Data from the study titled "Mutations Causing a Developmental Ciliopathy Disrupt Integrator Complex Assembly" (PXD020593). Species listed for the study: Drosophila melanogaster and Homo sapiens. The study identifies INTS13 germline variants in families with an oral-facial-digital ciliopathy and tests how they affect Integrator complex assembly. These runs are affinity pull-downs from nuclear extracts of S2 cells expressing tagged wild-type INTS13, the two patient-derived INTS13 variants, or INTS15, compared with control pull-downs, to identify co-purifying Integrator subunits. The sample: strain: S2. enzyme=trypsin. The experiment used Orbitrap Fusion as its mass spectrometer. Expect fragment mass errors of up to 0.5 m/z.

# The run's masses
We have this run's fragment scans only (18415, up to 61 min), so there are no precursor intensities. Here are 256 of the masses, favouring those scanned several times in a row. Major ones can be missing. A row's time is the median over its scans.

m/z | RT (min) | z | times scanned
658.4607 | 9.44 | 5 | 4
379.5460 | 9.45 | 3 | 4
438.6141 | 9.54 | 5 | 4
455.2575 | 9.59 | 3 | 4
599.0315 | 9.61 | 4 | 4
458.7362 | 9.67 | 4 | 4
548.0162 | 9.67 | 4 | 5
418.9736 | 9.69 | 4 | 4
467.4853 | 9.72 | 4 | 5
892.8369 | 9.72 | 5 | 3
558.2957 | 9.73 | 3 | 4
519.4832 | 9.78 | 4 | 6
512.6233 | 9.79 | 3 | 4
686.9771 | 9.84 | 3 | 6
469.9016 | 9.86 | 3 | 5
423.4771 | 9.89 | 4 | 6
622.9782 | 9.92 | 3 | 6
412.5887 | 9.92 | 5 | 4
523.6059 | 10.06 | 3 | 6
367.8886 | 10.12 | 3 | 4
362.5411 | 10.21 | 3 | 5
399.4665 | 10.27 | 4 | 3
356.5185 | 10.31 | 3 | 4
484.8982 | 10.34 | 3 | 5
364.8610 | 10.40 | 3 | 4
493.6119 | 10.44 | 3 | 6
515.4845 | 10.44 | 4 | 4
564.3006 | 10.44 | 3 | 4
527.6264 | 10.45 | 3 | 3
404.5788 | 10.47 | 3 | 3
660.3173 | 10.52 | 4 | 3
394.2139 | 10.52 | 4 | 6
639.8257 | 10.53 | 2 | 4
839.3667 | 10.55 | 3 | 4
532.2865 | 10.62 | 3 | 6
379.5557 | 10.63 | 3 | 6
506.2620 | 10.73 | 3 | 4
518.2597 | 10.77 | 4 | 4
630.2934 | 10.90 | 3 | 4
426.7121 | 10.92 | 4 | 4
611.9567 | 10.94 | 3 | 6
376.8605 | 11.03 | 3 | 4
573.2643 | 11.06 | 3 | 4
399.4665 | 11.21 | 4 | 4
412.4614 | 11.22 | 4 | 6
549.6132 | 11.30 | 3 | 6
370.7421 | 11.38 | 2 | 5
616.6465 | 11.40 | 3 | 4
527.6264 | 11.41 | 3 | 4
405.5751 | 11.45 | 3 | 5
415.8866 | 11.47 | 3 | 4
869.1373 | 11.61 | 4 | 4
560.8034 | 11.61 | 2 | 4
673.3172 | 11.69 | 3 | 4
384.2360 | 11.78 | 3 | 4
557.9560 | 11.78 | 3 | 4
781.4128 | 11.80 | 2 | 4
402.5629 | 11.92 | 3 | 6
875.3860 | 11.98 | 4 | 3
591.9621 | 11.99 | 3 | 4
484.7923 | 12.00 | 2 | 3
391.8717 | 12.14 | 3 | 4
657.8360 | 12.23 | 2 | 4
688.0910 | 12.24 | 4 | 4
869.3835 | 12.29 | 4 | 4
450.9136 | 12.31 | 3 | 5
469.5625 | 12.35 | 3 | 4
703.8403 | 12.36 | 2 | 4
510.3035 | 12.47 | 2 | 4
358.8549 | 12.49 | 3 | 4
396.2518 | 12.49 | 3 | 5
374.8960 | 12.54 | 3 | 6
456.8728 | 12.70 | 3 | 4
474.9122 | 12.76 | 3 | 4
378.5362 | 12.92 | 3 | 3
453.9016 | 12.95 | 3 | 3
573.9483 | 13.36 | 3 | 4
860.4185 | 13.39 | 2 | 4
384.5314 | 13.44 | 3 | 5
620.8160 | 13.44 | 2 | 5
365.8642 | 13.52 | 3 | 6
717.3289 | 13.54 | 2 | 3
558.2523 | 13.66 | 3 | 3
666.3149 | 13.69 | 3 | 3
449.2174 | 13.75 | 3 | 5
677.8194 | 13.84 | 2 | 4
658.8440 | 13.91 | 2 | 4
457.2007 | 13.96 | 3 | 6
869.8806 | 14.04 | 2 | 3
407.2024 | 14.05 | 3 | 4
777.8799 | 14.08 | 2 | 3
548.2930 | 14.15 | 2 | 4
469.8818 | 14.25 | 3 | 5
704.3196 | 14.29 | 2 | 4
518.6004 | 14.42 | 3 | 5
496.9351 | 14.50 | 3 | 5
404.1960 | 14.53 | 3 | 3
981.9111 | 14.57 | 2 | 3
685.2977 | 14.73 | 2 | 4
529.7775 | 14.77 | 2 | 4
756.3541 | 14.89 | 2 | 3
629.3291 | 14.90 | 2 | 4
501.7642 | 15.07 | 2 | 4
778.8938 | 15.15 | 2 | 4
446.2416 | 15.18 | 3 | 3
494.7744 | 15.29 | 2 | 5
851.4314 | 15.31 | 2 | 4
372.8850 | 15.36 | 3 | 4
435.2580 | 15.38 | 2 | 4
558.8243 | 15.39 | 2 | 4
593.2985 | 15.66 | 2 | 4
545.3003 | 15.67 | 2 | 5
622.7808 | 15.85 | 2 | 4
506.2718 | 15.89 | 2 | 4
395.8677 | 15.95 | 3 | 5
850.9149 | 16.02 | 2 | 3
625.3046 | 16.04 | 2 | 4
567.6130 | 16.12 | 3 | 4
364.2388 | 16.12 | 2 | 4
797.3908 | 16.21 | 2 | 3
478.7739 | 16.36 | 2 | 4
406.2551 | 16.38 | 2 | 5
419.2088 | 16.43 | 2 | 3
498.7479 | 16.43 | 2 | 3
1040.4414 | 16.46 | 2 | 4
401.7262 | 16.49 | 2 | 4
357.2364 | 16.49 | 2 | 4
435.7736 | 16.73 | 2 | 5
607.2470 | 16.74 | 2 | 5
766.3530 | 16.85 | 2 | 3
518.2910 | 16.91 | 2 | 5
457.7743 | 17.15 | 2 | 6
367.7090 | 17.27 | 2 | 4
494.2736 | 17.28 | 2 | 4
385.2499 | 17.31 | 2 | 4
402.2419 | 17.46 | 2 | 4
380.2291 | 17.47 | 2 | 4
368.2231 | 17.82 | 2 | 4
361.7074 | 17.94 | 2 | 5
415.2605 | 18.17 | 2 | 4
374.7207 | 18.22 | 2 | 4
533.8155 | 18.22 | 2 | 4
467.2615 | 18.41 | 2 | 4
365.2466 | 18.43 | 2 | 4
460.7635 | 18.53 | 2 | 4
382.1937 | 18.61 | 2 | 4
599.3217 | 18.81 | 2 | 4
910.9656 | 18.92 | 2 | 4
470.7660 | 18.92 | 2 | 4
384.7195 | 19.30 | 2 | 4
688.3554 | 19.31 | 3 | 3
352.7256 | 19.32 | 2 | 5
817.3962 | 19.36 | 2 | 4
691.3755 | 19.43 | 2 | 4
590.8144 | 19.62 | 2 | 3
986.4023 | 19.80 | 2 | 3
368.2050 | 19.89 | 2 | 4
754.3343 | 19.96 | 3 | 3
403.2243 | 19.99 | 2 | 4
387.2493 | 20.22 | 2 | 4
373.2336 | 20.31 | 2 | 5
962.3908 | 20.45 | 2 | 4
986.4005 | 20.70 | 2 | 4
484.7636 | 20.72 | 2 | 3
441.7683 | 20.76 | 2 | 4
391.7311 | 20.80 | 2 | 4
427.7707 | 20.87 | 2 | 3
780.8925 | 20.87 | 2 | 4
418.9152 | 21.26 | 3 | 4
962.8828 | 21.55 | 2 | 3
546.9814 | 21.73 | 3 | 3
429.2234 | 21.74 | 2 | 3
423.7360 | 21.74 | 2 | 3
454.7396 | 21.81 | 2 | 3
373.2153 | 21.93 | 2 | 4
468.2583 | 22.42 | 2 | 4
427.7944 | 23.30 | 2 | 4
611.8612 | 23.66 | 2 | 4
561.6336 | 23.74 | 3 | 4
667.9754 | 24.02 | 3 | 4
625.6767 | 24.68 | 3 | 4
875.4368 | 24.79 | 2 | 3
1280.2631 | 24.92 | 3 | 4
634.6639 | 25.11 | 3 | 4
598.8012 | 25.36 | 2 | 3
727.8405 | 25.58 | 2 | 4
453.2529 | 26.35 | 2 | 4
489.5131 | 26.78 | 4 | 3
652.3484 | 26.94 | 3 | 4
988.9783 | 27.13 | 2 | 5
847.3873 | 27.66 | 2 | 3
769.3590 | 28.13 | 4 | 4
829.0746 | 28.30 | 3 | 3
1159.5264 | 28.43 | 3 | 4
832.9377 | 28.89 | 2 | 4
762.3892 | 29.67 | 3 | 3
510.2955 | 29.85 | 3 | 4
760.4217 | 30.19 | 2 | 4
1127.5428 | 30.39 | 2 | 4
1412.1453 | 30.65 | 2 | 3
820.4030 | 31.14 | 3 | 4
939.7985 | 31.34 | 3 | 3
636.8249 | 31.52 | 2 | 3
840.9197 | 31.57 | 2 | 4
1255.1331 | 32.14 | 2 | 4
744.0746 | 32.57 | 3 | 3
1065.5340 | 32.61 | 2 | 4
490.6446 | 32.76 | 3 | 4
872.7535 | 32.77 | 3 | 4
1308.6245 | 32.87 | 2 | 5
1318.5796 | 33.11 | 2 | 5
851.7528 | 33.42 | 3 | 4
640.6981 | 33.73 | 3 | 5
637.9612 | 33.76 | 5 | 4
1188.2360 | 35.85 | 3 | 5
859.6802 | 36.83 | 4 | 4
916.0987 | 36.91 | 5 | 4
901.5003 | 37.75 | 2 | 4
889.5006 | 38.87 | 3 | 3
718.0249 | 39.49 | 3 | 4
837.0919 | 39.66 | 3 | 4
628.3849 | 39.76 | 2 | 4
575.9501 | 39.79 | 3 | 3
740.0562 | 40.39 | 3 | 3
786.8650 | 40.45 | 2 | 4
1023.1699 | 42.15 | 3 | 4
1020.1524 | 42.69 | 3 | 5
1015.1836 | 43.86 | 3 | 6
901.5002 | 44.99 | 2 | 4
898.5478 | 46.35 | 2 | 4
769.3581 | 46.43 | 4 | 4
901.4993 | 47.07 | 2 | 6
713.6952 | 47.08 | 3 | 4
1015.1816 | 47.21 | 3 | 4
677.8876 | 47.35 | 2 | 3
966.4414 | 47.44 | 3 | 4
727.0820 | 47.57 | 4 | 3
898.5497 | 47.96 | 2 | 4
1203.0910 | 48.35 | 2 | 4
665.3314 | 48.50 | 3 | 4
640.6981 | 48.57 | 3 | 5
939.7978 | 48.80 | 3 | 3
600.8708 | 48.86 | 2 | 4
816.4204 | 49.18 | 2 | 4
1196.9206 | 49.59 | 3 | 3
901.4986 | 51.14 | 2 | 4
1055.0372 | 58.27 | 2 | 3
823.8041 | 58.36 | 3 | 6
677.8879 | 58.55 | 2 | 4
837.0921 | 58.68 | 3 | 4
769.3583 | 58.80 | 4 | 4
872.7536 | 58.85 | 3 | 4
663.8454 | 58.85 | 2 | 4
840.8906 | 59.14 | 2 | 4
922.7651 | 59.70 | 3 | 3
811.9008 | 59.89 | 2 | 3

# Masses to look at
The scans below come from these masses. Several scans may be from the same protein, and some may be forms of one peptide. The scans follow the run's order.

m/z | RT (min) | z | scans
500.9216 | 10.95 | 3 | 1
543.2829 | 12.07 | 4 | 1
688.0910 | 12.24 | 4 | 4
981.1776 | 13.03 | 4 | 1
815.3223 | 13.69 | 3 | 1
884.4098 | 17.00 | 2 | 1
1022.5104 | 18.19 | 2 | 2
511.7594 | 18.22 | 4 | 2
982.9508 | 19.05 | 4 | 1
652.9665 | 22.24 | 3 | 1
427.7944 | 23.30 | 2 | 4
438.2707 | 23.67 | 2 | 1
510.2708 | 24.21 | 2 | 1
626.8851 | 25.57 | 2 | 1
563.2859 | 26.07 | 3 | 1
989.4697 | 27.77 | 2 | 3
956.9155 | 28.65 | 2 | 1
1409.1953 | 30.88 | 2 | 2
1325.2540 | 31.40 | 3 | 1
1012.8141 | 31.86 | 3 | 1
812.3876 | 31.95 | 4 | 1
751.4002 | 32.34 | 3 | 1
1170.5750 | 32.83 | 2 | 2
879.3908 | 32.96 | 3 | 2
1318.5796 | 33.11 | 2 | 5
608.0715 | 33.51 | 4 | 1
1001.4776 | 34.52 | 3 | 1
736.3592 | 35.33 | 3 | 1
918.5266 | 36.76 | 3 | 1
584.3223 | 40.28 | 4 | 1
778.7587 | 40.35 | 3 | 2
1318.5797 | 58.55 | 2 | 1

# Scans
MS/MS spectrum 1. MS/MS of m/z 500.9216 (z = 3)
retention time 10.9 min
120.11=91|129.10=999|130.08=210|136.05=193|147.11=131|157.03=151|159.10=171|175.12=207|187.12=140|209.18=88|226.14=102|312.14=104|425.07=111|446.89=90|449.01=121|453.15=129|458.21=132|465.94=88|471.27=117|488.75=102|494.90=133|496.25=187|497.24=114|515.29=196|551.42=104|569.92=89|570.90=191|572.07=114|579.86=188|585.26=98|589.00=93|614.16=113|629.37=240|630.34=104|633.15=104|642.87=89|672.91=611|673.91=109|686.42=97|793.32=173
Peptide matches:
1) GVSVEHVC[Carbamidomethyl]HAIHR (99%)
Source protein: AT06125p (Dmel\CG6195, Q9VDV2)
Assignments: 129.10 = a2, 157.03 = b2 or y1-H2O, 175.12 = y1, 312.14 = y2, 425.07 = y3, 446.89 = y7^2, 496.25 = y4, 515.29 = y8^2, 579.86 = y9^2, 629.37 = y10^2, 633.15 = y5, 672.91 = y11^2, 793.32 = y6

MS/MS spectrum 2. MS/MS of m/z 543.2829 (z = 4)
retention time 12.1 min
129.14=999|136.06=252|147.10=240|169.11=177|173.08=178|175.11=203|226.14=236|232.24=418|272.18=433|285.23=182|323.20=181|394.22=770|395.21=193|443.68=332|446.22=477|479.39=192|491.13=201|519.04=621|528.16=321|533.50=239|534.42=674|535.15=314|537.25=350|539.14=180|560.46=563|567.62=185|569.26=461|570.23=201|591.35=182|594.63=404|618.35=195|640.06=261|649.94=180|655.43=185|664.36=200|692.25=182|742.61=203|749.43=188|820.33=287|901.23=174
Peptide matches: unidentified

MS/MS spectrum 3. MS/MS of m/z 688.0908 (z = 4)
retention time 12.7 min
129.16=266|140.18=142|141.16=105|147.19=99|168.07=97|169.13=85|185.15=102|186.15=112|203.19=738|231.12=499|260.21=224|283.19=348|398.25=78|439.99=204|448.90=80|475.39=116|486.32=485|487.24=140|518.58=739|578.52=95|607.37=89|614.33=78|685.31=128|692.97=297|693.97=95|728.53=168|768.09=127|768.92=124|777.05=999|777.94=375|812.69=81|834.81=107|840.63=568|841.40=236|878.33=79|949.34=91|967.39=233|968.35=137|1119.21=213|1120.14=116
Peptide matches:
1) TEPGKPGAVDSSAPAGGNQNNN[Deamidated]AKPEIK (30%)
2) TEPGKPGAVDSSAPAGGN[Deamidated]QNNNAKPEIK (20%)
3) TEPGKPGAVDSSAPAGGNQN[Deamidated]NNAKPEIK (15%)
4) TEPGKPGAVDSSAPAGGNQNN[Deamidated]NAKPEIK (15%)
The peaks do not settle the modification site.
Source protein: F-box-like/WD repeat-containing protein ebi (ebi, Q95RJ9)
Assignments for the first candidate: 129.16 = y1-H2O, 147.19 = y1, 203.19 = a2, 231.12 = b2, 260.21 = y2, 486.32 = y4, 487.24 = y4+i, 518.58 = y15^3, 614.33 = y5, 685.31 = y6, 692.97 = y13^2, 728.53 = y14^2, 768.09 = y15-H2O^2, 777.05 = y15^2, 812.69 = y16^2, 840.63 = y26^3, 1119.21 = y23^2

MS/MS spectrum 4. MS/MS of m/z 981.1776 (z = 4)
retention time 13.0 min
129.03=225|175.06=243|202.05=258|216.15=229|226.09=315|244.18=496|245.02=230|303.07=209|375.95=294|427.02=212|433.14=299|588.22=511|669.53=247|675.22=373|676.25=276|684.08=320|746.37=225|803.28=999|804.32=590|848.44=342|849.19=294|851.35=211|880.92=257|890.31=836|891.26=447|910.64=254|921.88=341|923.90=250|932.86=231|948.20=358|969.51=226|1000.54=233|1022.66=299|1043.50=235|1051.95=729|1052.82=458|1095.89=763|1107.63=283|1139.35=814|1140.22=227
Peptide matches:
1) SSESSIDEHPAAGSSSPSQNQENNSNSSSQSGASGVSTPK via the M+1 peak (80%)
Source protein: Uncharacterized protein, isoform B (Dmel\CG10600, B7YZX6), if the peptide is right
Assignments: 129.03 = y1-H2O, 175.06 = b2, 226.09 = y2-H2O, 244.18 = y2, 588.22 = y6, 675.22 = y7, 746.37 = y8, 803.28 = y9, 804.32 = y9+i, 890.31 = y10, 891.26 = y10+i, 969.51 = b20-H2O^2

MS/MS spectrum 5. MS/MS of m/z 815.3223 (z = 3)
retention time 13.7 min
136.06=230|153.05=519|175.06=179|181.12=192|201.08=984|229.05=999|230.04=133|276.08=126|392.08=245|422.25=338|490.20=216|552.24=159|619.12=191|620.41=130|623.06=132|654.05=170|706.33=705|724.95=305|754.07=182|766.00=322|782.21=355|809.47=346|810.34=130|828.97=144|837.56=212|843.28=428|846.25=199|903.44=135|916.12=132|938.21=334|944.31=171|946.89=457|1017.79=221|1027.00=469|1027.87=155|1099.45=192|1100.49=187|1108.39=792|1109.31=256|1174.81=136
Peptide matches:
1) PMYC[Carbamidomethyl]SNENDNDC[Carbamidomethyl]THSETLTR (99%)
Source protein: Purple acid phosphatase (Dmel\CG1637, X2JB52)
Assignments: 136.06 = Imm-Y, 175.06 = y1, 201.08 = a2, 229.05 = b2, 276.08 = y2, 392.08 = b3, 422.25 = y7^2, 490.20 = y4, 552.24 = b4, 619.12 = y5, 706.33 = y6, 724.95 = y12^2, 782.21 = y13^2, 809.47 = precursor-H2O^3, 843.28 = y7, 846.25 = y14^2, 903.44 = y15^2, 944.31 = y8, 946.89 = y16^2, 1017.79 = y17-H2O^2, 1027.00 = y17^2, 1099.45 = y18-H2O^2, 1108.39 = y18^2

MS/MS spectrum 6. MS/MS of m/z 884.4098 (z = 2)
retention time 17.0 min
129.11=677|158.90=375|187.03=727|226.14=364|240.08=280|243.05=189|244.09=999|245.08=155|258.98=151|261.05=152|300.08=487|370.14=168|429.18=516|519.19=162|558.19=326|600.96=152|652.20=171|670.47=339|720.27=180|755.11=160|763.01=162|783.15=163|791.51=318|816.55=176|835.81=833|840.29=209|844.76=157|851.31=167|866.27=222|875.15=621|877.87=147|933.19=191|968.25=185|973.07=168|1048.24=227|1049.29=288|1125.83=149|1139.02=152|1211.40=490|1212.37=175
Peptide matches:
1) SVLEKYDDEMEGQPK (99%)
Source protein: LD23187p (Dmel\CG6686, Q95TU2)
Assignments: 129.11 = y1-H2O, 158.90 = a2, 187.03 = b2, 226.14 = y2-H2O, 244.09 = y2, 300.08 = b3, 429.18 = y4 or b4, 558.19 = y5, 670.47 = y11^2 or b11^2, 720.27 = b6, 763.01 = b13^2, 791.51 = y13^2, 875.15 = precursor-H2O^2, 933.19 = y8, 1048.24 = y9, 1211.40 = y10, 1212.37 = y10+i

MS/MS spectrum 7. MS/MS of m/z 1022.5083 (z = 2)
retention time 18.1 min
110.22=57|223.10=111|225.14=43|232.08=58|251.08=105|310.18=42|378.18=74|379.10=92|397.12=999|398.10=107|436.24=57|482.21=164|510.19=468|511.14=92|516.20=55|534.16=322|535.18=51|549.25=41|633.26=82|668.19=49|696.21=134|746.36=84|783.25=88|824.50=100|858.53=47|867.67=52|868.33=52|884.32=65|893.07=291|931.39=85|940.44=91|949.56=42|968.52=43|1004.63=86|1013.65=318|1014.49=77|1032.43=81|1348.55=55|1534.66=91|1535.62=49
Peptide matches:
1) C[Carbamidomethyl]VHIWSTQTGQLVHSYK (98%)
Source protein: F-box-like/WD repeat-containing protein ebi (ebi, Q95RJ9)
Assignments: 232.08 = a2, 310.18 = y2, 379.10 = b3-H2O or y3-H2O, 397.12 = y3 or b3, 482.21 = a4, 510.19 = b4, 511.14 = b4+i, 516.20 = y4-H2O, 534.16 = y4, 535.18 = y4+i, 633.26 = y5, 668.19 = a5, 696.21 = b5, 746.36 = y6, 783.25 = b6, 824.50 = y14^2 or b14^2, 884.32 = b7, 893.07 = y15^2, 931.39 = y8, 940.44 = b16-H2O^2, 949.56 = b16^2, 1013.65 = precursor-H2O^2, 1032.43 = y9, 1348.55 = y12, 1534.66 = y13, 1535.62 = y13+i

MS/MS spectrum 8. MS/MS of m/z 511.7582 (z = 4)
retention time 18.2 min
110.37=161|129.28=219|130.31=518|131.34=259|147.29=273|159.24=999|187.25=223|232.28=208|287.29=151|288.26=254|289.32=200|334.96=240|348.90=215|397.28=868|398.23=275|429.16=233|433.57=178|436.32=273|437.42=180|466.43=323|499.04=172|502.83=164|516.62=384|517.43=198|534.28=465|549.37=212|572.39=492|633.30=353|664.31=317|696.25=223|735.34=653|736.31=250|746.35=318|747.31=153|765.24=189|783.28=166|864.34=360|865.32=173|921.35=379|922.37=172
Same neutral mass as scan 7, in a different charge state and at about the same time. The peaks in common include that scan's b5, b6, y4, y5 and y6.
Peptide matches:
1) C[Carbamidomethyl]VHIWSTQTGQLVHSYK (99%)
Source protein: F-box-like/WD repeat-containing protein ebi (ebi, Q95RJ9)
Assignments: 147.29 = y1, 159.24 = Imm-W, 348.90 = b5^2, 397.28 = y3 or b3, 466.43 = y8^2, 516.62 = y9^2, 534.28 = y4, 633.30 = y5, 696.25 = b5, 746.35 = y6, 747.31 = y6+i, 765.24 = b6-H2O, 783.28 = b6

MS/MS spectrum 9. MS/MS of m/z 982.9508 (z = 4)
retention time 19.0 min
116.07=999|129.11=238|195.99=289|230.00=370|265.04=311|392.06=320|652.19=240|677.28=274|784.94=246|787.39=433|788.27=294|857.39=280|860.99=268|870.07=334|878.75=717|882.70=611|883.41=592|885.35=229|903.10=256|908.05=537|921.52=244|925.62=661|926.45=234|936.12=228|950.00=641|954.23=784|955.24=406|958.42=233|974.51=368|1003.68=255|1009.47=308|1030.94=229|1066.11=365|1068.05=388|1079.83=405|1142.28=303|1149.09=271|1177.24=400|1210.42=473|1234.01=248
Peptide matches:
1) EYVLLHENSKEDQEDDDVHIKDEPHDAPTEVANP via the M+1 peak (55%)
Source protein: RE68879p (Dmel\CG17168, Q9W5Q1), if the peptide is right
Assignments: 116.07 = y1, 230.00 = y2, 265.04 = a2, 392.06 = b3, 885.35 = y16^2, 1030.94 = b17^2, 1068.05 = b27^3, 1079.83 = b18^2

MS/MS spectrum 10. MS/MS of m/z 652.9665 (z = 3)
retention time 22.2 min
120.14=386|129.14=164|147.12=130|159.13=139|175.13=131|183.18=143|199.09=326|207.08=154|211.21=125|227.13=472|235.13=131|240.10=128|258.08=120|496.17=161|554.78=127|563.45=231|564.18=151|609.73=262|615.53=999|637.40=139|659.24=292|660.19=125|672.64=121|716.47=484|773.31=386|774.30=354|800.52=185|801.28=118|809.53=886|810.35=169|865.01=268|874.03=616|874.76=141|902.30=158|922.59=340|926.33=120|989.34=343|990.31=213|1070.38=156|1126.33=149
Peptide matches:
1) IPEWSAFHSQDYGYTR (99%)
Source protein: Purple acid phosphatase (Dmel\CG1637, X2JB52)
Assignments: 120.14 = Imm-F, 159.13 = Imm-W, 175.13 = y1, 211.21 = b2 or y3-H2O^2, 258.08 = y2-H2O, 496.17 = y4, 554.78 = y9-H2O^2, 564.18 = y9^2, 615.53 = y15^3, 637.40 = y10^2, 659.24 = y5, 660.19 = y5+i, 672.64 = y11^2, 716.47 = y12^2, 774.30 = y6, 800.52 = y13-H2O^2, 809.53 = y13^2, 865.01 = y14-H2O^2, 874.03 = y14^2, 902.30 = y7, 922.59 = y15^2, 989.34 = y8, 990.31 = y8+i, 1126.33 = y9

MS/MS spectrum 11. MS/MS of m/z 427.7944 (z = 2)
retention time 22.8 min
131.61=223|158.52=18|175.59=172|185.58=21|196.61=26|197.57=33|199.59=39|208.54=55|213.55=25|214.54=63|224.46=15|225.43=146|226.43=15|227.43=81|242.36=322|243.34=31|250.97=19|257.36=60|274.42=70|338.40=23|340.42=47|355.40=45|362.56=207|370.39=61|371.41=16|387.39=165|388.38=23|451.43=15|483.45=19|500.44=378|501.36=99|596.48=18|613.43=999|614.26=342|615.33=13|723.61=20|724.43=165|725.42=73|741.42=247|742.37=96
Peptide matches:
1) IQIILVR (95%)
Source protein: Small ribosomal subunit protein eS7 (RpS7, Q9VA91)
Assignments: 225.43 = b2-NH3, 242.36 = b2, 257.36 = y2-NH3, 274.42 = y2, 338.40 = b3-NH3, 355.40 = b3, 370.39 = y3-NH3, 371.41 = y3-NH3+i, 387.39 = y3, 388.38 = y3+i, 500.44 = y4, 501.36 = y4+i, 613.43 = y5, 614.26 = y5+i, 723.61 = y6-H2O, 741.42 = y6, 742.37 = y6+i

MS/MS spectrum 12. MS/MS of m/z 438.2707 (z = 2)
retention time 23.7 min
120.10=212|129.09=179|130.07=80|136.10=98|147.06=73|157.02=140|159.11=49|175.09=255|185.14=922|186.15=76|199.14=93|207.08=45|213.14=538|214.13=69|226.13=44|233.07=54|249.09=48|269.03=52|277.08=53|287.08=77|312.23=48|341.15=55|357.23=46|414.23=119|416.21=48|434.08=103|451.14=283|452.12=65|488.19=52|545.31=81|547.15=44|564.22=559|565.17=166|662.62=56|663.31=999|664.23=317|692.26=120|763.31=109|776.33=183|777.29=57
Peptide matches:
1) VLVLFER (99%)
Source protein: Pre-mRNA-processing factor 39 (Prp39, Q7KRW8)
Assignments: 120.10 = Imm-F, 157.02 = y1-H2O, 175.09 = y1, 185.14 = a2, 213.14 = b2, 287.08 = y2-NH3, 312.23 = b3, 434.08 = y3-NH3, 451.14 = y3, 452.12 = y3+i, 547.15 = y4-NH3, 564.22 = y4, 565.17 = y4+i, 663.31 = y5, 664.23 = y5+i, 776.33 = y6, 777.29 = y6+i

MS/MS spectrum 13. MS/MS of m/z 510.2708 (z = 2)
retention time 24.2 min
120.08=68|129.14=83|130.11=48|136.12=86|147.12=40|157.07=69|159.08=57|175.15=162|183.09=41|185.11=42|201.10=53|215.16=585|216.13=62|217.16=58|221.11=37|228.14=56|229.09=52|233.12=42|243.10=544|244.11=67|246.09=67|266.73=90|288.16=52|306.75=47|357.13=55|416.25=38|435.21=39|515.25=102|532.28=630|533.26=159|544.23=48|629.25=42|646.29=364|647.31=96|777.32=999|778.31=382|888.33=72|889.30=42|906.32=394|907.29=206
Peptide matches:
1) IEMNPFLR (99%)
Source protein: Uncharacterized protein, isoform B (Dmel\CG10600, B7YZX6)
Assignments: 120.08 = Imm-F, 157.07 = y1-H2O, 175.15 = y1, 215.16 = a2, 243.10 = b2, 266.73 = y4^2, 288.16 = y2, 357.13 = b3-NH3, 435.21 = y3, 515.25 = y4-NH3, 532.28 = y4, 533.26 = y4+i, 629.25 = y5-NH3, 646.29 = y5, 647.31 = y5+i, 777.32 = y6, 778.31 = y6+i, 888.33 = y7-H2O, 906.32 = y7, 907.29 = y7+i

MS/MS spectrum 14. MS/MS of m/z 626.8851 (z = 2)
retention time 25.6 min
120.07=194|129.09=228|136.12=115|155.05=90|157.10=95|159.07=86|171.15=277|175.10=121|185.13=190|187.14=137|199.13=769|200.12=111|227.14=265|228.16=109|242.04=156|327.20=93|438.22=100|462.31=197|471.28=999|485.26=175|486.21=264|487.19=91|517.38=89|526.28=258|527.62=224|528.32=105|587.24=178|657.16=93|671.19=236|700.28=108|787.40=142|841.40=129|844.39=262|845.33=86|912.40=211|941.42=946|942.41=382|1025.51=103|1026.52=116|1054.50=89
Peptide matches:
1) VVLPGSLTPLTR (99%)
Source protein: Uncharacterized protein, isoform B (Dmel\CG10600, B7YZX6)
Assignments: 157.10 = y1-H2O, 171.15 = a2, 175.10 = y1, 199.13 = b2, 438.22 = a5, 462.31 = y9-H2O^2, 471.28 = y9^2, 486.21 = y4, 487.19 = y4+i, 587.24 = y5, 700.28 = y6, 787.40 = y7, 844.39 = y8, 845.33 = y8+i, 941.42 = y9, 942.41 = y9+i, 1054.50 = y10

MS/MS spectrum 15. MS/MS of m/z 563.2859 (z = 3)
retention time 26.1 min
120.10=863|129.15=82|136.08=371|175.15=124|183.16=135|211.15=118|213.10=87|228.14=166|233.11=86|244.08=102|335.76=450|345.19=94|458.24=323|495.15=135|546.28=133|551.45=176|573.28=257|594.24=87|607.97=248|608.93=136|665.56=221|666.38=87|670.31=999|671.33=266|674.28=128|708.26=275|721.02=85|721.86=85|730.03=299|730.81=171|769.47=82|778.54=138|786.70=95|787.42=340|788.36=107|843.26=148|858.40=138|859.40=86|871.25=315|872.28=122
Peptide matches:
1) VHEEVGGYFPDLLGR (99%)
Source protein: Uncharacterized protein, isoform B (Dmel\CG10600, B7YZX6)
Assignments: 120.10 = Imm-F, 136.08 = Imm-Y, 175.15 = y1, 335.76 = y6^2, 345.19 = y3, 458.24 = y4, 495.15 = b4, 573.28 = y5, 594.24 = b5, 670.31 = y6, 671.33 = y6+i, 708.26 = b7, 871.25 = b8, 872.28 = b8+i

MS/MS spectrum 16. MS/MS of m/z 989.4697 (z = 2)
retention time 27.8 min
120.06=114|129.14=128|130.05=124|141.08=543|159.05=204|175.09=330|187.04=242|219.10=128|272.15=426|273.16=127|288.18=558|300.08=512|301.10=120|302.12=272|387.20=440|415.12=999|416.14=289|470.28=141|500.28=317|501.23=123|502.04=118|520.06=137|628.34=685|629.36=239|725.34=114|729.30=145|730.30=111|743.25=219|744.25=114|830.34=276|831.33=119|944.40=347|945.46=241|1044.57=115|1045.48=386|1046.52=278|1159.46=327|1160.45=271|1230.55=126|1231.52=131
Peptide matches:
1) IWDMSDANTNSN[Deamidated]QLVLR (80%)
2) IWDMSDANTNSNQ[Deamidated]LVLR (15%)
The peaks do not settle the modification site.
Source protein: F-box-like/WD repeat-containing protein ebi (ebi, Q95RJ9)
Assignments for the first candidate: 159.05 = Imm-W, 175.09 = y1, 272.15 = a2, 288.18 = y2, 300.08 = b2, 387.20 = y3, 415.12 = b3, 416.14 = b3+i, 500.28 = y4, 501.23 = y4+i, 628.34 = y5, 629.36 = y5+i, 725.34 = y6-H2O, 743.25 = y6, 744.25 = y6+i, 830.34 = y7, 831.33 = y7+i, 944.40 = y8, 945.46 = y8+i, 1045.48 = y9, 1046.52 = y9+i, 1159.46 = y10, 1160.45 = y10+i, 1230.55 = y11

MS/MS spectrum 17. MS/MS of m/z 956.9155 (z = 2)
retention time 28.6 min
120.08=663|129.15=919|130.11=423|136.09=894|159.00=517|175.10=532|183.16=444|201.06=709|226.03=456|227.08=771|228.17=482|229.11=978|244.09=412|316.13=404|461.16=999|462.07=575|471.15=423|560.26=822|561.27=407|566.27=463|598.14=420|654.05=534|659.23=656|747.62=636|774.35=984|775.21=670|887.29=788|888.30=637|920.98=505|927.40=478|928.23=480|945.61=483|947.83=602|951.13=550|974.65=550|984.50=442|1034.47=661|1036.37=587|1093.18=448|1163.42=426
Peptide matches:
1) EDC[Carbamidomethyl]TEDEFIDVVTANR (99%)
Source protein: AT06125p (Dmel\CG6195, Q9VDV2)
Assignments: 120.08 = Imm-F, 175.10 = y1, 461.16 = y4, 560.26 = y5, 561.27 = y5+i, 659.23 = y6, 774.35 = y7, 887.29 = y8, 947.83 = precursor-H2O^2, 1034.47 = y9, 1163.42 = y10

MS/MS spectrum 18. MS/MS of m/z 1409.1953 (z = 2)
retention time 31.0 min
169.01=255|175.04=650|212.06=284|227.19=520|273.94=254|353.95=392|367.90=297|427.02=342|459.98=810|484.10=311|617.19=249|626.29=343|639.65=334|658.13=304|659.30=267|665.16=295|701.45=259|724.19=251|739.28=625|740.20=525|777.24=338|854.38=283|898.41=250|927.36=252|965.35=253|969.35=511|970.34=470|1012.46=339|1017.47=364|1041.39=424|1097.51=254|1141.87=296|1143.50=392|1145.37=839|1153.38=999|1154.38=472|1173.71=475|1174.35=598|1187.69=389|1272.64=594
Peptide matches:
1) WSPTGPGTNNPNTNLILASASFDSTVR (90%)
Source protein: F-box-like/WD repeat-containing protein ebi (ebi, Q95RJ9)
Assignments: 175.04 = y1, 273.94 = b2 or y2, 626.29 = b6, 665.16 = b7-H2O, 724.19 = y6, 898.41 = b9, 969.35 = y9, 1012.46 = b10, 1017.47 = y19^2, 1145.37 = y22^2, 1153.38 = y11, 1154.38 = y11+i, 1173.71 = y23^2, 1272.64 = y25^2

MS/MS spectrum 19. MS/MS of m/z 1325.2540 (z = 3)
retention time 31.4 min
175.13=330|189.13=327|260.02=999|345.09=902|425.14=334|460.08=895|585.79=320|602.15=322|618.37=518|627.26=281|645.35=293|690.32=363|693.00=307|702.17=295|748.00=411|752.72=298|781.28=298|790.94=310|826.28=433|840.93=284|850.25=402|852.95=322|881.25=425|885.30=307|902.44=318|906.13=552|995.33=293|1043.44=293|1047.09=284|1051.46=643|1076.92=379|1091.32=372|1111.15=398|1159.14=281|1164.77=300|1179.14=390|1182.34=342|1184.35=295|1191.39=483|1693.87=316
Peptide matches:
1) MGAISQTNVNFVGSHC[Carbamidomethyl]GC[Carbamidomethyl]SIGEDGPSQMGLEDIAMFR via the M+1 peak (80%)
2) MGAISQTNVN[Deamidated]FVGSHC[Carbamidomethyl]GC[Carbamidomethyl]SIGEDGPSQMGLEDIAMFR (5%)
The extra dalton could be deamidation or an isotope peak.
Source protein: transketolase (Tkt, Q9VHN7)
Assignments for the first candidate: 175.13 = y1, 189.13 = b2, 260.02 = b3, 460.08 = b5, 748.00 = y13^2, 881.25 = y7, 885.30 = y24^3 or b9-NH3, 902.44 = b9, 995.33 = b19-H2O^2, 1051.46 = y9, 1182.34 = y10

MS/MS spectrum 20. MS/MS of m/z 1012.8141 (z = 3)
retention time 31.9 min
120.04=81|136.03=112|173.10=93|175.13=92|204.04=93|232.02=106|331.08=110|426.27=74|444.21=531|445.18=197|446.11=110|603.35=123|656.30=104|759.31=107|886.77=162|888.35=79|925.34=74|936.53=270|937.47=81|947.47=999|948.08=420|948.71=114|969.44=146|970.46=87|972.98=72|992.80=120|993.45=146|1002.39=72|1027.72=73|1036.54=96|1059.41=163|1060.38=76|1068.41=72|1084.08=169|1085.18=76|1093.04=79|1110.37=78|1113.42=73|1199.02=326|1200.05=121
Peptide matches:
1) TVPSASVDWSPSLAIYGDMGNENAQSLAR (60%)
Source protein: Purple acid phosphatase (Dmel\CG1637, X2JB52), if the peptide is right
Assignments: 136.03 = Imm-Y, 173.10 = a2, 175.13 = y1, 759.31 = y7, 888.35 = y8, 925.34 = b9-H2O, 1002.39 = y9, 1059.41 = y10, 1060.38 = y10+i

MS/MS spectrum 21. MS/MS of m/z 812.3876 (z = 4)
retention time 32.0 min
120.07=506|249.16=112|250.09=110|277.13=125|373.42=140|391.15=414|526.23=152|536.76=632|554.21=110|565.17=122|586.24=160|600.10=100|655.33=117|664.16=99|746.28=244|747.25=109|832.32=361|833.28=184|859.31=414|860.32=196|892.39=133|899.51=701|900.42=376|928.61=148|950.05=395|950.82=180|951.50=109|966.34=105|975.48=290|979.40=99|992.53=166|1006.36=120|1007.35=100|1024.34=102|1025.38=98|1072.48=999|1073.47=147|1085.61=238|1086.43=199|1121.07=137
Peptide matches:
1) KGETGIC[Carbamidomethyl]IFAGDVTPVDIMC[Carbamidomethyl]HLPAVC[Carbamidomethyl]EEK (90%)
Source protein: H/ACA ribonucleoprotein complex subunit 2 (NHP2, Q9V3U2)
Assignments: 120.07 = Imm-F, 565.17 = y4, 586.24 = b6, 600.10 = y15^3, 664.16 = y5, 746.28 = b7, 747.25 = b7+i, 832.32 = y7, 833.28 = y7+i, 859.31 = b8, 860.32 = b8+i, 899.51 = y15^2, 928.61 = b18-H2O^2, 950.05 = y16^2, 1006.36 = b9, 1085.61 = y19^2, 1121.07 = y20^2

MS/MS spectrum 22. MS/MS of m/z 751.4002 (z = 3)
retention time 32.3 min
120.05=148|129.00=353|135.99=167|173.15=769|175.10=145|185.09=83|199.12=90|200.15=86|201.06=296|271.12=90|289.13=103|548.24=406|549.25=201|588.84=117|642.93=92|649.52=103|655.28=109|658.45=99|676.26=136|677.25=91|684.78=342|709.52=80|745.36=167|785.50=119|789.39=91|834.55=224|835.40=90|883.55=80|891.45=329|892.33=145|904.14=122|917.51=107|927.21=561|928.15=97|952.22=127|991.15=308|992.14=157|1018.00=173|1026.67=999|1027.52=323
Peptide matches:
1) SIAQALVELEANSDLKPYLR, carrying a sodium ion in place of a proton (+21.982 Da) at an undetermined site (90%)
Source protein: Small ribosomal subunit protein eS7 (RpS7, Q9VA91)
Assignments: 135.99 = Imm-Y, 173.15 = a2, 175.10 = y1, 201.06 = b2, 271.12 = y2-NH3, 548.24 = y4, 588.84 = y10^2, 676.26 = y5, 684.78 = y18^3, 709.52 = y12^2, 745.36 = precursor-H2O^3, 785.50 = y13^2, 789.39 = y6, 891.45 = y15^2, 927.21 = y16^2, 991.15 = y17^2, 1026.67 = y18^2

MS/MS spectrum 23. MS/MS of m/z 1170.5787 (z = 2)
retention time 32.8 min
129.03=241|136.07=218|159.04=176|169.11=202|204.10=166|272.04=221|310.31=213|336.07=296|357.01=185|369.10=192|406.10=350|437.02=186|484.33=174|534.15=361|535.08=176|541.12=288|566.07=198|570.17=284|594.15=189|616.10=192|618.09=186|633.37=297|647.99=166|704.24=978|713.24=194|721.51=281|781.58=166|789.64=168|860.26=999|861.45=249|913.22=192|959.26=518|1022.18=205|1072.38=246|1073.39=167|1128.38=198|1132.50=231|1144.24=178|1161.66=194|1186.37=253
Peptide matches:
1) YIEC[Carbamidomethyl]FIAEQNLVGVAVGAAC[Carbamidomethyl]R (99%)
Source protein: transketolase (Tkt, Q9VHN7)
Assignments: 406.10 = y3 or b3, 534.15 = y5, 566.07 = b4, 616.10 = y6-NH3, 704.24 = y7, 713.24 = b5, 860.26 = y9, 861.45 = y9+i, 959.26 = y10, 1072.38 = y11, 1073.39 = y11+i, 1161.66 = precursor-H2O^2

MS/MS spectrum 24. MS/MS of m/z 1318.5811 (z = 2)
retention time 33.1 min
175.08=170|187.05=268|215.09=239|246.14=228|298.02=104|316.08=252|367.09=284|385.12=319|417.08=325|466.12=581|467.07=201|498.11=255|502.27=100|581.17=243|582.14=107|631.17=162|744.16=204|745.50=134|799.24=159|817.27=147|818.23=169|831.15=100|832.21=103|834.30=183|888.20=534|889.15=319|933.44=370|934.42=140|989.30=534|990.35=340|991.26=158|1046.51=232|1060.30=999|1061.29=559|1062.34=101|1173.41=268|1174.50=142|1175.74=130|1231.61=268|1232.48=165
Peptide matches:
1) DVTSLDWNC[Carbamidomethyl]DGSLLATGSYDGYAR (99%)
Source protein: F-box-like/WD repeat-containing protein ebi (ebi, Q95RJ9)
Assignments: 175.08 = y1, 187.05 = a2, 215.09 = b2, 246.14 = y2, 298.02 = b3-H2O, 316.08 = b3, 385.12 = b4-H2O, 466.12 = y4, 467.07 = y4+i, 498.11 = b5-H2O, 581.17 = y5, 582.14 = y5+i, 631.17 = b6, 744.16 = y6, 799.24 = b7-H2O, 817.27 = b7, 831.15 = y7, 888.20 = y8, 889.15 = y8+i, 989.30 = y9, 990.35 = y9+i, 1060.30 = y10, 1061.29 = y10+i, 1173.41 = y11, 1174.50 = y11+i

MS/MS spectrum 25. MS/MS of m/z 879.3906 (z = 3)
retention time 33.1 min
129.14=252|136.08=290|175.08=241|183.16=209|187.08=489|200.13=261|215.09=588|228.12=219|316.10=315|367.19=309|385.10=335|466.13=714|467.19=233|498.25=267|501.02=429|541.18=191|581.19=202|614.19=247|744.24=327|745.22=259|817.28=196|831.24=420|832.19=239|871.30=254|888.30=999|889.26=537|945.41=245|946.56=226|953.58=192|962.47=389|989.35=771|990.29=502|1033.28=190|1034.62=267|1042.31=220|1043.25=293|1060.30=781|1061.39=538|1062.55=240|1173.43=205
Same neutral mass as scan 24, in a different charge state and at about the same time. Shared peaks include scan 24's y4, y5, y6, y7, y8, y9, y10 and y11.
Peptide matches:
1) DVTSLDWNC[Carbamidomethyl]DGSLLATGSYDGYAR (99%)
Source protein: F-box-like/WD repeat-containing protein ebi (ebi, Q95RJ9)
Assignments: 136.08 = Imm-Y, 175.08 = y1, 187.08 = a2, 215.09 = b2, 228.12 = y2-H2O, 316.10 = b3, 385.10 = b4-H2O, 466.13 = y4, 467.19 = y4+i, 498.25 = b5-H2O, 581.19 = y5, 614.19 = b6-NH3, 744.24 = y6, 817.28 = b7, 831.24 = y7, 832.19 = y7+i, 871.30 = y8-NH3, 888.30 = y8, 889.26 = y8+i, 989.35 = y9, 990.29 = y9+i, 1042.31 = y10-H2O, 1060.30 = y10, 1061.39 = y10+i, 1173.43 = y11

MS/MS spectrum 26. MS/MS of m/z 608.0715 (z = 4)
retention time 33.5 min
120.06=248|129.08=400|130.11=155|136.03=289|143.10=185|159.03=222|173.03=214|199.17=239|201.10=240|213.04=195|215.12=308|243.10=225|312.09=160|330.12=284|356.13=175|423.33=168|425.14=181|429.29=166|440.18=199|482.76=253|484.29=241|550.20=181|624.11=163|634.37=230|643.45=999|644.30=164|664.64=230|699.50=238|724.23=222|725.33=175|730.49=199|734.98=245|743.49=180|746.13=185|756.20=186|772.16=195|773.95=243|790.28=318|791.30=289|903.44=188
Peptide matches:
1) DGATLQMGIGSIPDAVLAALHNHK (90%)
Source protein: GM14349p (anon-WO0153538.36, Q9VAC1)
Assignments: 129.08 = y1-H2O, 173.03 = b2, 429.29 = y12^3, 440.18 = b5-H2O, 643.45 = y12^2, 743.49 = y14^2, 756.20 = b8-H2O, 772.16 = y15^2 or y23^3, 790.28 = y7, 903.44 = y8

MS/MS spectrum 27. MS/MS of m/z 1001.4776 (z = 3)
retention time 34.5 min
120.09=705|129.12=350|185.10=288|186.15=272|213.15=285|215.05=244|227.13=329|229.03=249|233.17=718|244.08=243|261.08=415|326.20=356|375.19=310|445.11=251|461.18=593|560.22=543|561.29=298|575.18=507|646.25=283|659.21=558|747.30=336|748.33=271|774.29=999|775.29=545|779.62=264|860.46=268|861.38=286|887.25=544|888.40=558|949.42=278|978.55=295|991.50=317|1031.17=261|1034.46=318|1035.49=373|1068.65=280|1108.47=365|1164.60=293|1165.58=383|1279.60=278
Against scan 17, the neutral mass is about 1089.59 Da heavier. The peaks in common include that scan's y4, y5, y6, y7, y8 and y9.
Peptide matches:
1) IFNAEVLFREDC[Carbamidomethyl]TEDEFIDVVTANR (99%)
Source protein: AT06125p (Dmel\CG6195, Q9VDV2)
Assignments: 120.09 = Imm-F, 233.17 = a2, 244.08 = b2-NH3, 261.08 = b2, 375.19 = b3, 461.18 = y4, 560.22 = y5, 575.18 = b5, 646.25 = a6, 659.21 = y6, 774.29 = y7, 775.29 = y7+i, 887.25 = y8, 1034.46 = y9, 1108.47 = y18^2

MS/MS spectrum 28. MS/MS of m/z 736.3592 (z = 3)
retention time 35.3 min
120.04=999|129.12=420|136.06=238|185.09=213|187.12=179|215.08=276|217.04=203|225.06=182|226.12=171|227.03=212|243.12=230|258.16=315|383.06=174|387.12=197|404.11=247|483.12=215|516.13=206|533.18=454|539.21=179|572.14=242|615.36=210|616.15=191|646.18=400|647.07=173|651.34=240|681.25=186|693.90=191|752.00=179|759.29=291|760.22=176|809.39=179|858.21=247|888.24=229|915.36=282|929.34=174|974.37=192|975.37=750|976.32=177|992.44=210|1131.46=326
Peptide matches:
1) ELEELDEAFGVSEILEQEK (99%)
Source protein: LD23187p (Dmel\CG6686, Q95TU2)
Assignments: 120.04 = Imm-F, 129.12 = y1-H2O, 215.08 = a2, 225.06 = b2-H2O, 243.12 = b2, 387.12 = y3-NH3, 404.11 = y3, 483.12 = b4-H2O, 516.13 = y4-NH3, 533.18 = y4, 539.21 = b9^2, 646.18 = y5, 647.07 = y5+i, 651.34 = b12-H2O^2, 759.29 = y6, 760.22 = y6+i, 858.21 = b7, 888.24 = y7, 929.34 = b8, 974.37 = y17-NH3^2 or y17-H2O^2, 975.37 = y8, 976.32 = y8+i, 1131.46 = y10

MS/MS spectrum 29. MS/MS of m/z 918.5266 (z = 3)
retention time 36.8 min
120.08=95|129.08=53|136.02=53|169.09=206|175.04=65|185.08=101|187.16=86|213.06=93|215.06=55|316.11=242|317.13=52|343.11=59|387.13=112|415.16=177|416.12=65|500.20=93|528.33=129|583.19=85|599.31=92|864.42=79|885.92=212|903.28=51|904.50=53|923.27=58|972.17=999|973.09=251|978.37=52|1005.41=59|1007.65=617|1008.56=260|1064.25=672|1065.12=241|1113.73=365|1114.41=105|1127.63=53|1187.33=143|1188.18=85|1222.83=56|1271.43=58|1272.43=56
Peptide matches:
1) LVPAFVLAPVYQNYPLRPWLLQR (90%)
Source protein: GH03217p (BcDNA:GH03217, Q95U65)
Assignments: 120.08 = Imm-F, 136.02 = Imm-Y, 175.04 = y1, 185.08 = a2, 213.06 = b2, 500.20 = a5, 528.33 = b5, 583.19 = y13^3, 599.31 = a6, 972.17 = y15^2, 1007.65 = b10 or y16^2, 1064.25 = y17^2, 1113.73 = y18^2, 1187.33 = y19^2, 1222.83 = y20^2, 1271.43 = y21^2

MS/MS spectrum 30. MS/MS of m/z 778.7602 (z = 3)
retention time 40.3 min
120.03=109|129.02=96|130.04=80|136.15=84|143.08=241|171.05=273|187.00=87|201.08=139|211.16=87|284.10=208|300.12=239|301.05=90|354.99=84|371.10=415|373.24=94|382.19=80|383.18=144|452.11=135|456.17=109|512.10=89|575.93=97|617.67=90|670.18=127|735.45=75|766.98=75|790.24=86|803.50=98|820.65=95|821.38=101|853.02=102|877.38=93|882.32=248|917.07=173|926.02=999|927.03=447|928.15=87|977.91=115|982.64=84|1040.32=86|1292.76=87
Peptide matches:
1) GLEAIPLSVDLWIHYLMHVK (98%)
Source protein: Pre-mRNA-processing factor 39 (Prp39, Q7KRW8)
Assignments: 129.02 = y1-H2O, 136.15 = Imm-Y, 143.08 = a2, 171.05 = b2, 300.12 = b3, 371.10 = b4, 382.19 = b8-H2O^2, 383.18 = y3, 617.67 = y15^3, 670.18 = y10^2, 790.24 = y6, 821.38 = y13^2, 877.38 = y14^2, 917.07 = y15-H2O^2, 926.02 = y15^2, 982.64 = y16^2

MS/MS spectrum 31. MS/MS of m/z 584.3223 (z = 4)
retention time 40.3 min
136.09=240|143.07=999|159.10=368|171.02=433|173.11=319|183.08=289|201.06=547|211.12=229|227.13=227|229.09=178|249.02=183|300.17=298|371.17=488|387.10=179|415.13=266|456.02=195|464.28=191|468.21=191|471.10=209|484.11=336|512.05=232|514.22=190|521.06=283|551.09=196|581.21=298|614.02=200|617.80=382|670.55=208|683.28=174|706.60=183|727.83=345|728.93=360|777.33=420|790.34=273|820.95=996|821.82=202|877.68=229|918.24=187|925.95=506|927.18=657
Same neutral mass as scan 30, at another charge and at about the same time. The peaks in common include that scan's b3, b4, y6, y10^2, y13^2, y14^2, y15^2 and y15^3.
Peptide matches:
1) GLEAIPLSVDLWIHYLMHVK (99%)
Source protein: Pre-mRNA-processing factor 39 (Prp39, Q7KRW8)
Assignments: 136.09 = Imm-Y, 143.07 = a2, 159.10 = Imm-W, 171.02 = b2, 229.09 = y2-NH3, 300.17 = b3, 371.17 = b4, 464.28 = y7^2, 484.11 = b5, 514.22 = y4, 581.21 = b6, 614.02 = y9^2, 617.80 = y15^3, 670.55 = y10^2, 727.83 = y11^2, 777.33 = y12^2, 790.34 = y6, 820.95 = y13^2, 877.68 = y14^2, 925.95 = y15^2, 927.18 = y7

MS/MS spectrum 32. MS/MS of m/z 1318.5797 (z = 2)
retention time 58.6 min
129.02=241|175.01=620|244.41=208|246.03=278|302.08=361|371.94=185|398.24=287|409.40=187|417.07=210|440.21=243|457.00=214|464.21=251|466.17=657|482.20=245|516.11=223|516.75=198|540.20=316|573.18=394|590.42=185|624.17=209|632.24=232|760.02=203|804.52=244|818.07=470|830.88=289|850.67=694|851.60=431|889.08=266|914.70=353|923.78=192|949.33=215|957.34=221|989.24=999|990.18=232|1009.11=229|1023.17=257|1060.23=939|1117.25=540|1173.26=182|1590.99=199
The same precursor as scan 24, but 25 min later. Shared peaks include that scan's y1, y2, y4, y9, y10 and y11.
Peptide matches:
1) DVTSLDWNC[Carbamidomethyl]DGSLLATGSYDGYAR (90%)
Source protein: F-box-like/WD repeat-containing protein ebi (ebi, Q95RJ9)
Assignments: 175.01 = y1, 246.03 = y2, 466.17 = y4, 516.11 = b5, 989.24 = y9, 990.18 = y9+i, 1060.23 = y10, 1117.25 = y20^2, 1173.26 = y11

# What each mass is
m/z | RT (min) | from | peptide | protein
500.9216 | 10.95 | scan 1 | GVSVEHVC[Carbamidomethyl]HAIHR | AT06125p (Q9VDV2)
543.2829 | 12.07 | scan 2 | no label | -
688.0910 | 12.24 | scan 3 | TEPGKPGAVDSSAPAGGNQNNN[Deamidated]AKPEIK (site uncertain) | ebi
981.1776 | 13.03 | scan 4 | SSESSIDEHPAAGSSSPSQNQENNSNSSSQSGASGVSTPK via the M+1 peak (uncertain) | Uncharacterized protein, isoform B (B7YZX6), if the peptide is right
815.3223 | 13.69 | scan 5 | PMYC[Carbamidomethyl]SNENDNDC[Carbamidomethyl]THSETLTR | Purple acid phosphatase (X2JB52)
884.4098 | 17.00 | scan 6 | SVLEKYDDEMEGQPK | LD23187p (Q95TU2)
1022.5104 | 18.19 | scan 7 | C[Carbamidomethyl]VHIWSTQTGQLVHSYK | ebi
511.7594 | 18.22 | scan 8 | C[Carbamidomethyl]VHIWSTQTGQLVHSYK | ebi
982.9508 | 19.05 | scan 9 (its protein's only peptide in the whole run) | EYVLLHENSKEDQEDDDVHIKDEPHDAPTEVANP via the M+1 peak (uncertain) | RE68879p (Q9W5Q1), if the peptide is right (rests on one peptide)
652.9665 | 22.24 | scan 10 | IPEWSAFHSQDYGYTR | Purple acid phosphatase (X2JB52)
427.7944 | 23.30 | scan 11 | IQIILVR | RpS7
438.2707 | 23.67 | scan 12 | VLVLFER | Prp39
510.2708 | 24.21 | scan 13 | IEMNPFLR | Uncharacterized protein, isoform B (B7YZX6)
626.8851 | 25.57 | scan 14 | VVLPGSLTPLTR | Uncharacterized protein, isoform B (B7YZX6)
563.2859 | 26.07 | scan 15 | VHEEVGGYFPDLLGR | Uncharacterized protein, isoform B (B7YZX6)
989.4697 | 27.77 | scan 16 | IWDMSDANTNSN[Deamidated]QLVLR (site uncertain) | ebi
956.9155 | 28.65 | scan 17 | EDC[Carbamidomethyl]TEDEFIDVVTANR | AT06125p (Q9VDV2)
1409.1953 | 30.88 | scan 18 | WSPTGPGTNNPNTNLILASASFDSTVR | ebi
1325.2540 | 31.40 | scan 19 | MGAISQTNVNFVGSHC[Carbamidomethyl]GC[Carbamidomethyl]SIGEDGPSQMGLEDIAMFR via the M+1 peak (uncertain) | Tkt
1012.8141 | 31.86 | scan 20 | TVPSASVDWSPSLAIYGDMGNENAQSLAR (uncertain) | Purple acid phosphatase (X2JB52), if the peptide is right
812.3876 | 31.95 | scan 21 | KGETGIC[Carbamidomethyl]IFAGDVTPVDIMC[Carbamidomethyl]HLPAVC[Carbamidomethyl]EEK | NHP2
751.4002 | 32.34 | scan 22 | SIAQALVELEANSDLKPYLR with a sodium ion in place of a proton (+21.982 Da) (unlocalised) | RpS7
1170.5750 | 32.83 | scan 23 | YIEC[Carbamidomethyl]FIAEQNLVGVAVGAAC[Carbamidomethyl]R | Tkt
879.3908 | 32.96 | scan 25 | DVTSLDWNC[Carbamidomethyl]DGSLLATGSYDGYAR | ebi
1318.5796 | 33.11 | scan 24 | DVTSLDWNC[Carbamidomethyl]DGSLLATGSYDGYAR | ebi
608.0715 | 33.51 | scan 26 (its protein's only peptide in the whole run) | DGATLQMGIGSIPDAVLAALHNHK | GM14349p (Q9VAC1) (rests on one peptide)
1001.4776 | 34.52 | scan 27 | IFNAEVLFREDC[Carbamidomethyl]TEDEFIDVVTANR | AT06125p (Q9VDV2)
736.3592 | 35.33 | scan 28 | ELEELDEAFGVSEILEQEK | LD23187p (Q95TU2)
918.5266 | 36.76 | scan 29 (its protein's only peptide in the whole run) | LVPAFVLAPVYQNYPLRPWLLQR | GH03217p (Q95U65) (rests on one peptide)
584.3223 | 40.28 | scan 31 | GLEAIPLSVDLWIHYLMHVK | Prp39
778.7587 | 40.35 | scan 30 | GLEAIPLSVDLWIHYLMHVK | Prp39
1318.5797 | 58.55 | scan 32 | DVTSLDWNC[Carbamidomethyl]DGSLLATGSYDGYAR | ebi

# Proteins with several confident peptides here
- Scans 1, 17 and 27: 3 peptides of AT06125p (Dmel\CG6195, Q9VDV2). These scans cover residues 211-235 and 311-323 of its 363 residues.
- Scans 3, 7, 8, 16, 18, 24, 25 and 32: 5 peptides of F-box-like/WD repeat-containing protein ebi (ebi, Q95RJ9). These scans cover residues 98-125, 381-397, 412-435, 584-610 and 650-666 of its 700 residues.
- Scans 5 and 10: 2 peptides of Purple acid phosphatase (Dmel\CG1637, X2JB52). These scans cover residues 308-327 and 406-421 of its 459 residues. Scan 20 may belong here too.
- Scans 6 and 28: 2 peptides of LD23187p (Dmel\CG6686, Q95TU2). These scans cover residues 409-427 and 520-534 of its 970 residues.
- Scans 11 and 22: 2 peptides of Small ribosomal subunit protein eS7 (RpS7, Q9VA91). These scans cover residues 21-40 and 73-79 of its 194 residues.
- Scans 12, 30 and 31: 2 peptides of Pre-mRNA-processing factor 39 (Prp39, Q7KRW8). These scans cover residues 439-458 and 724-730 of its 1066 residues.
- Scans 13, 14 and 15: 3 peptides of Uncharacterized protein, isoform B (Dmel\CG10600, B7YZX6). These scans cover residues 663-685 and 1271-1282 of its 1406 residues. Scan 4 may belong here too.
- Scans 19 and 23: 2 peptides of transketolase (Tkt, Q9VHN7). These scans cover residues 363-383 and 406-442 of its 626 residues.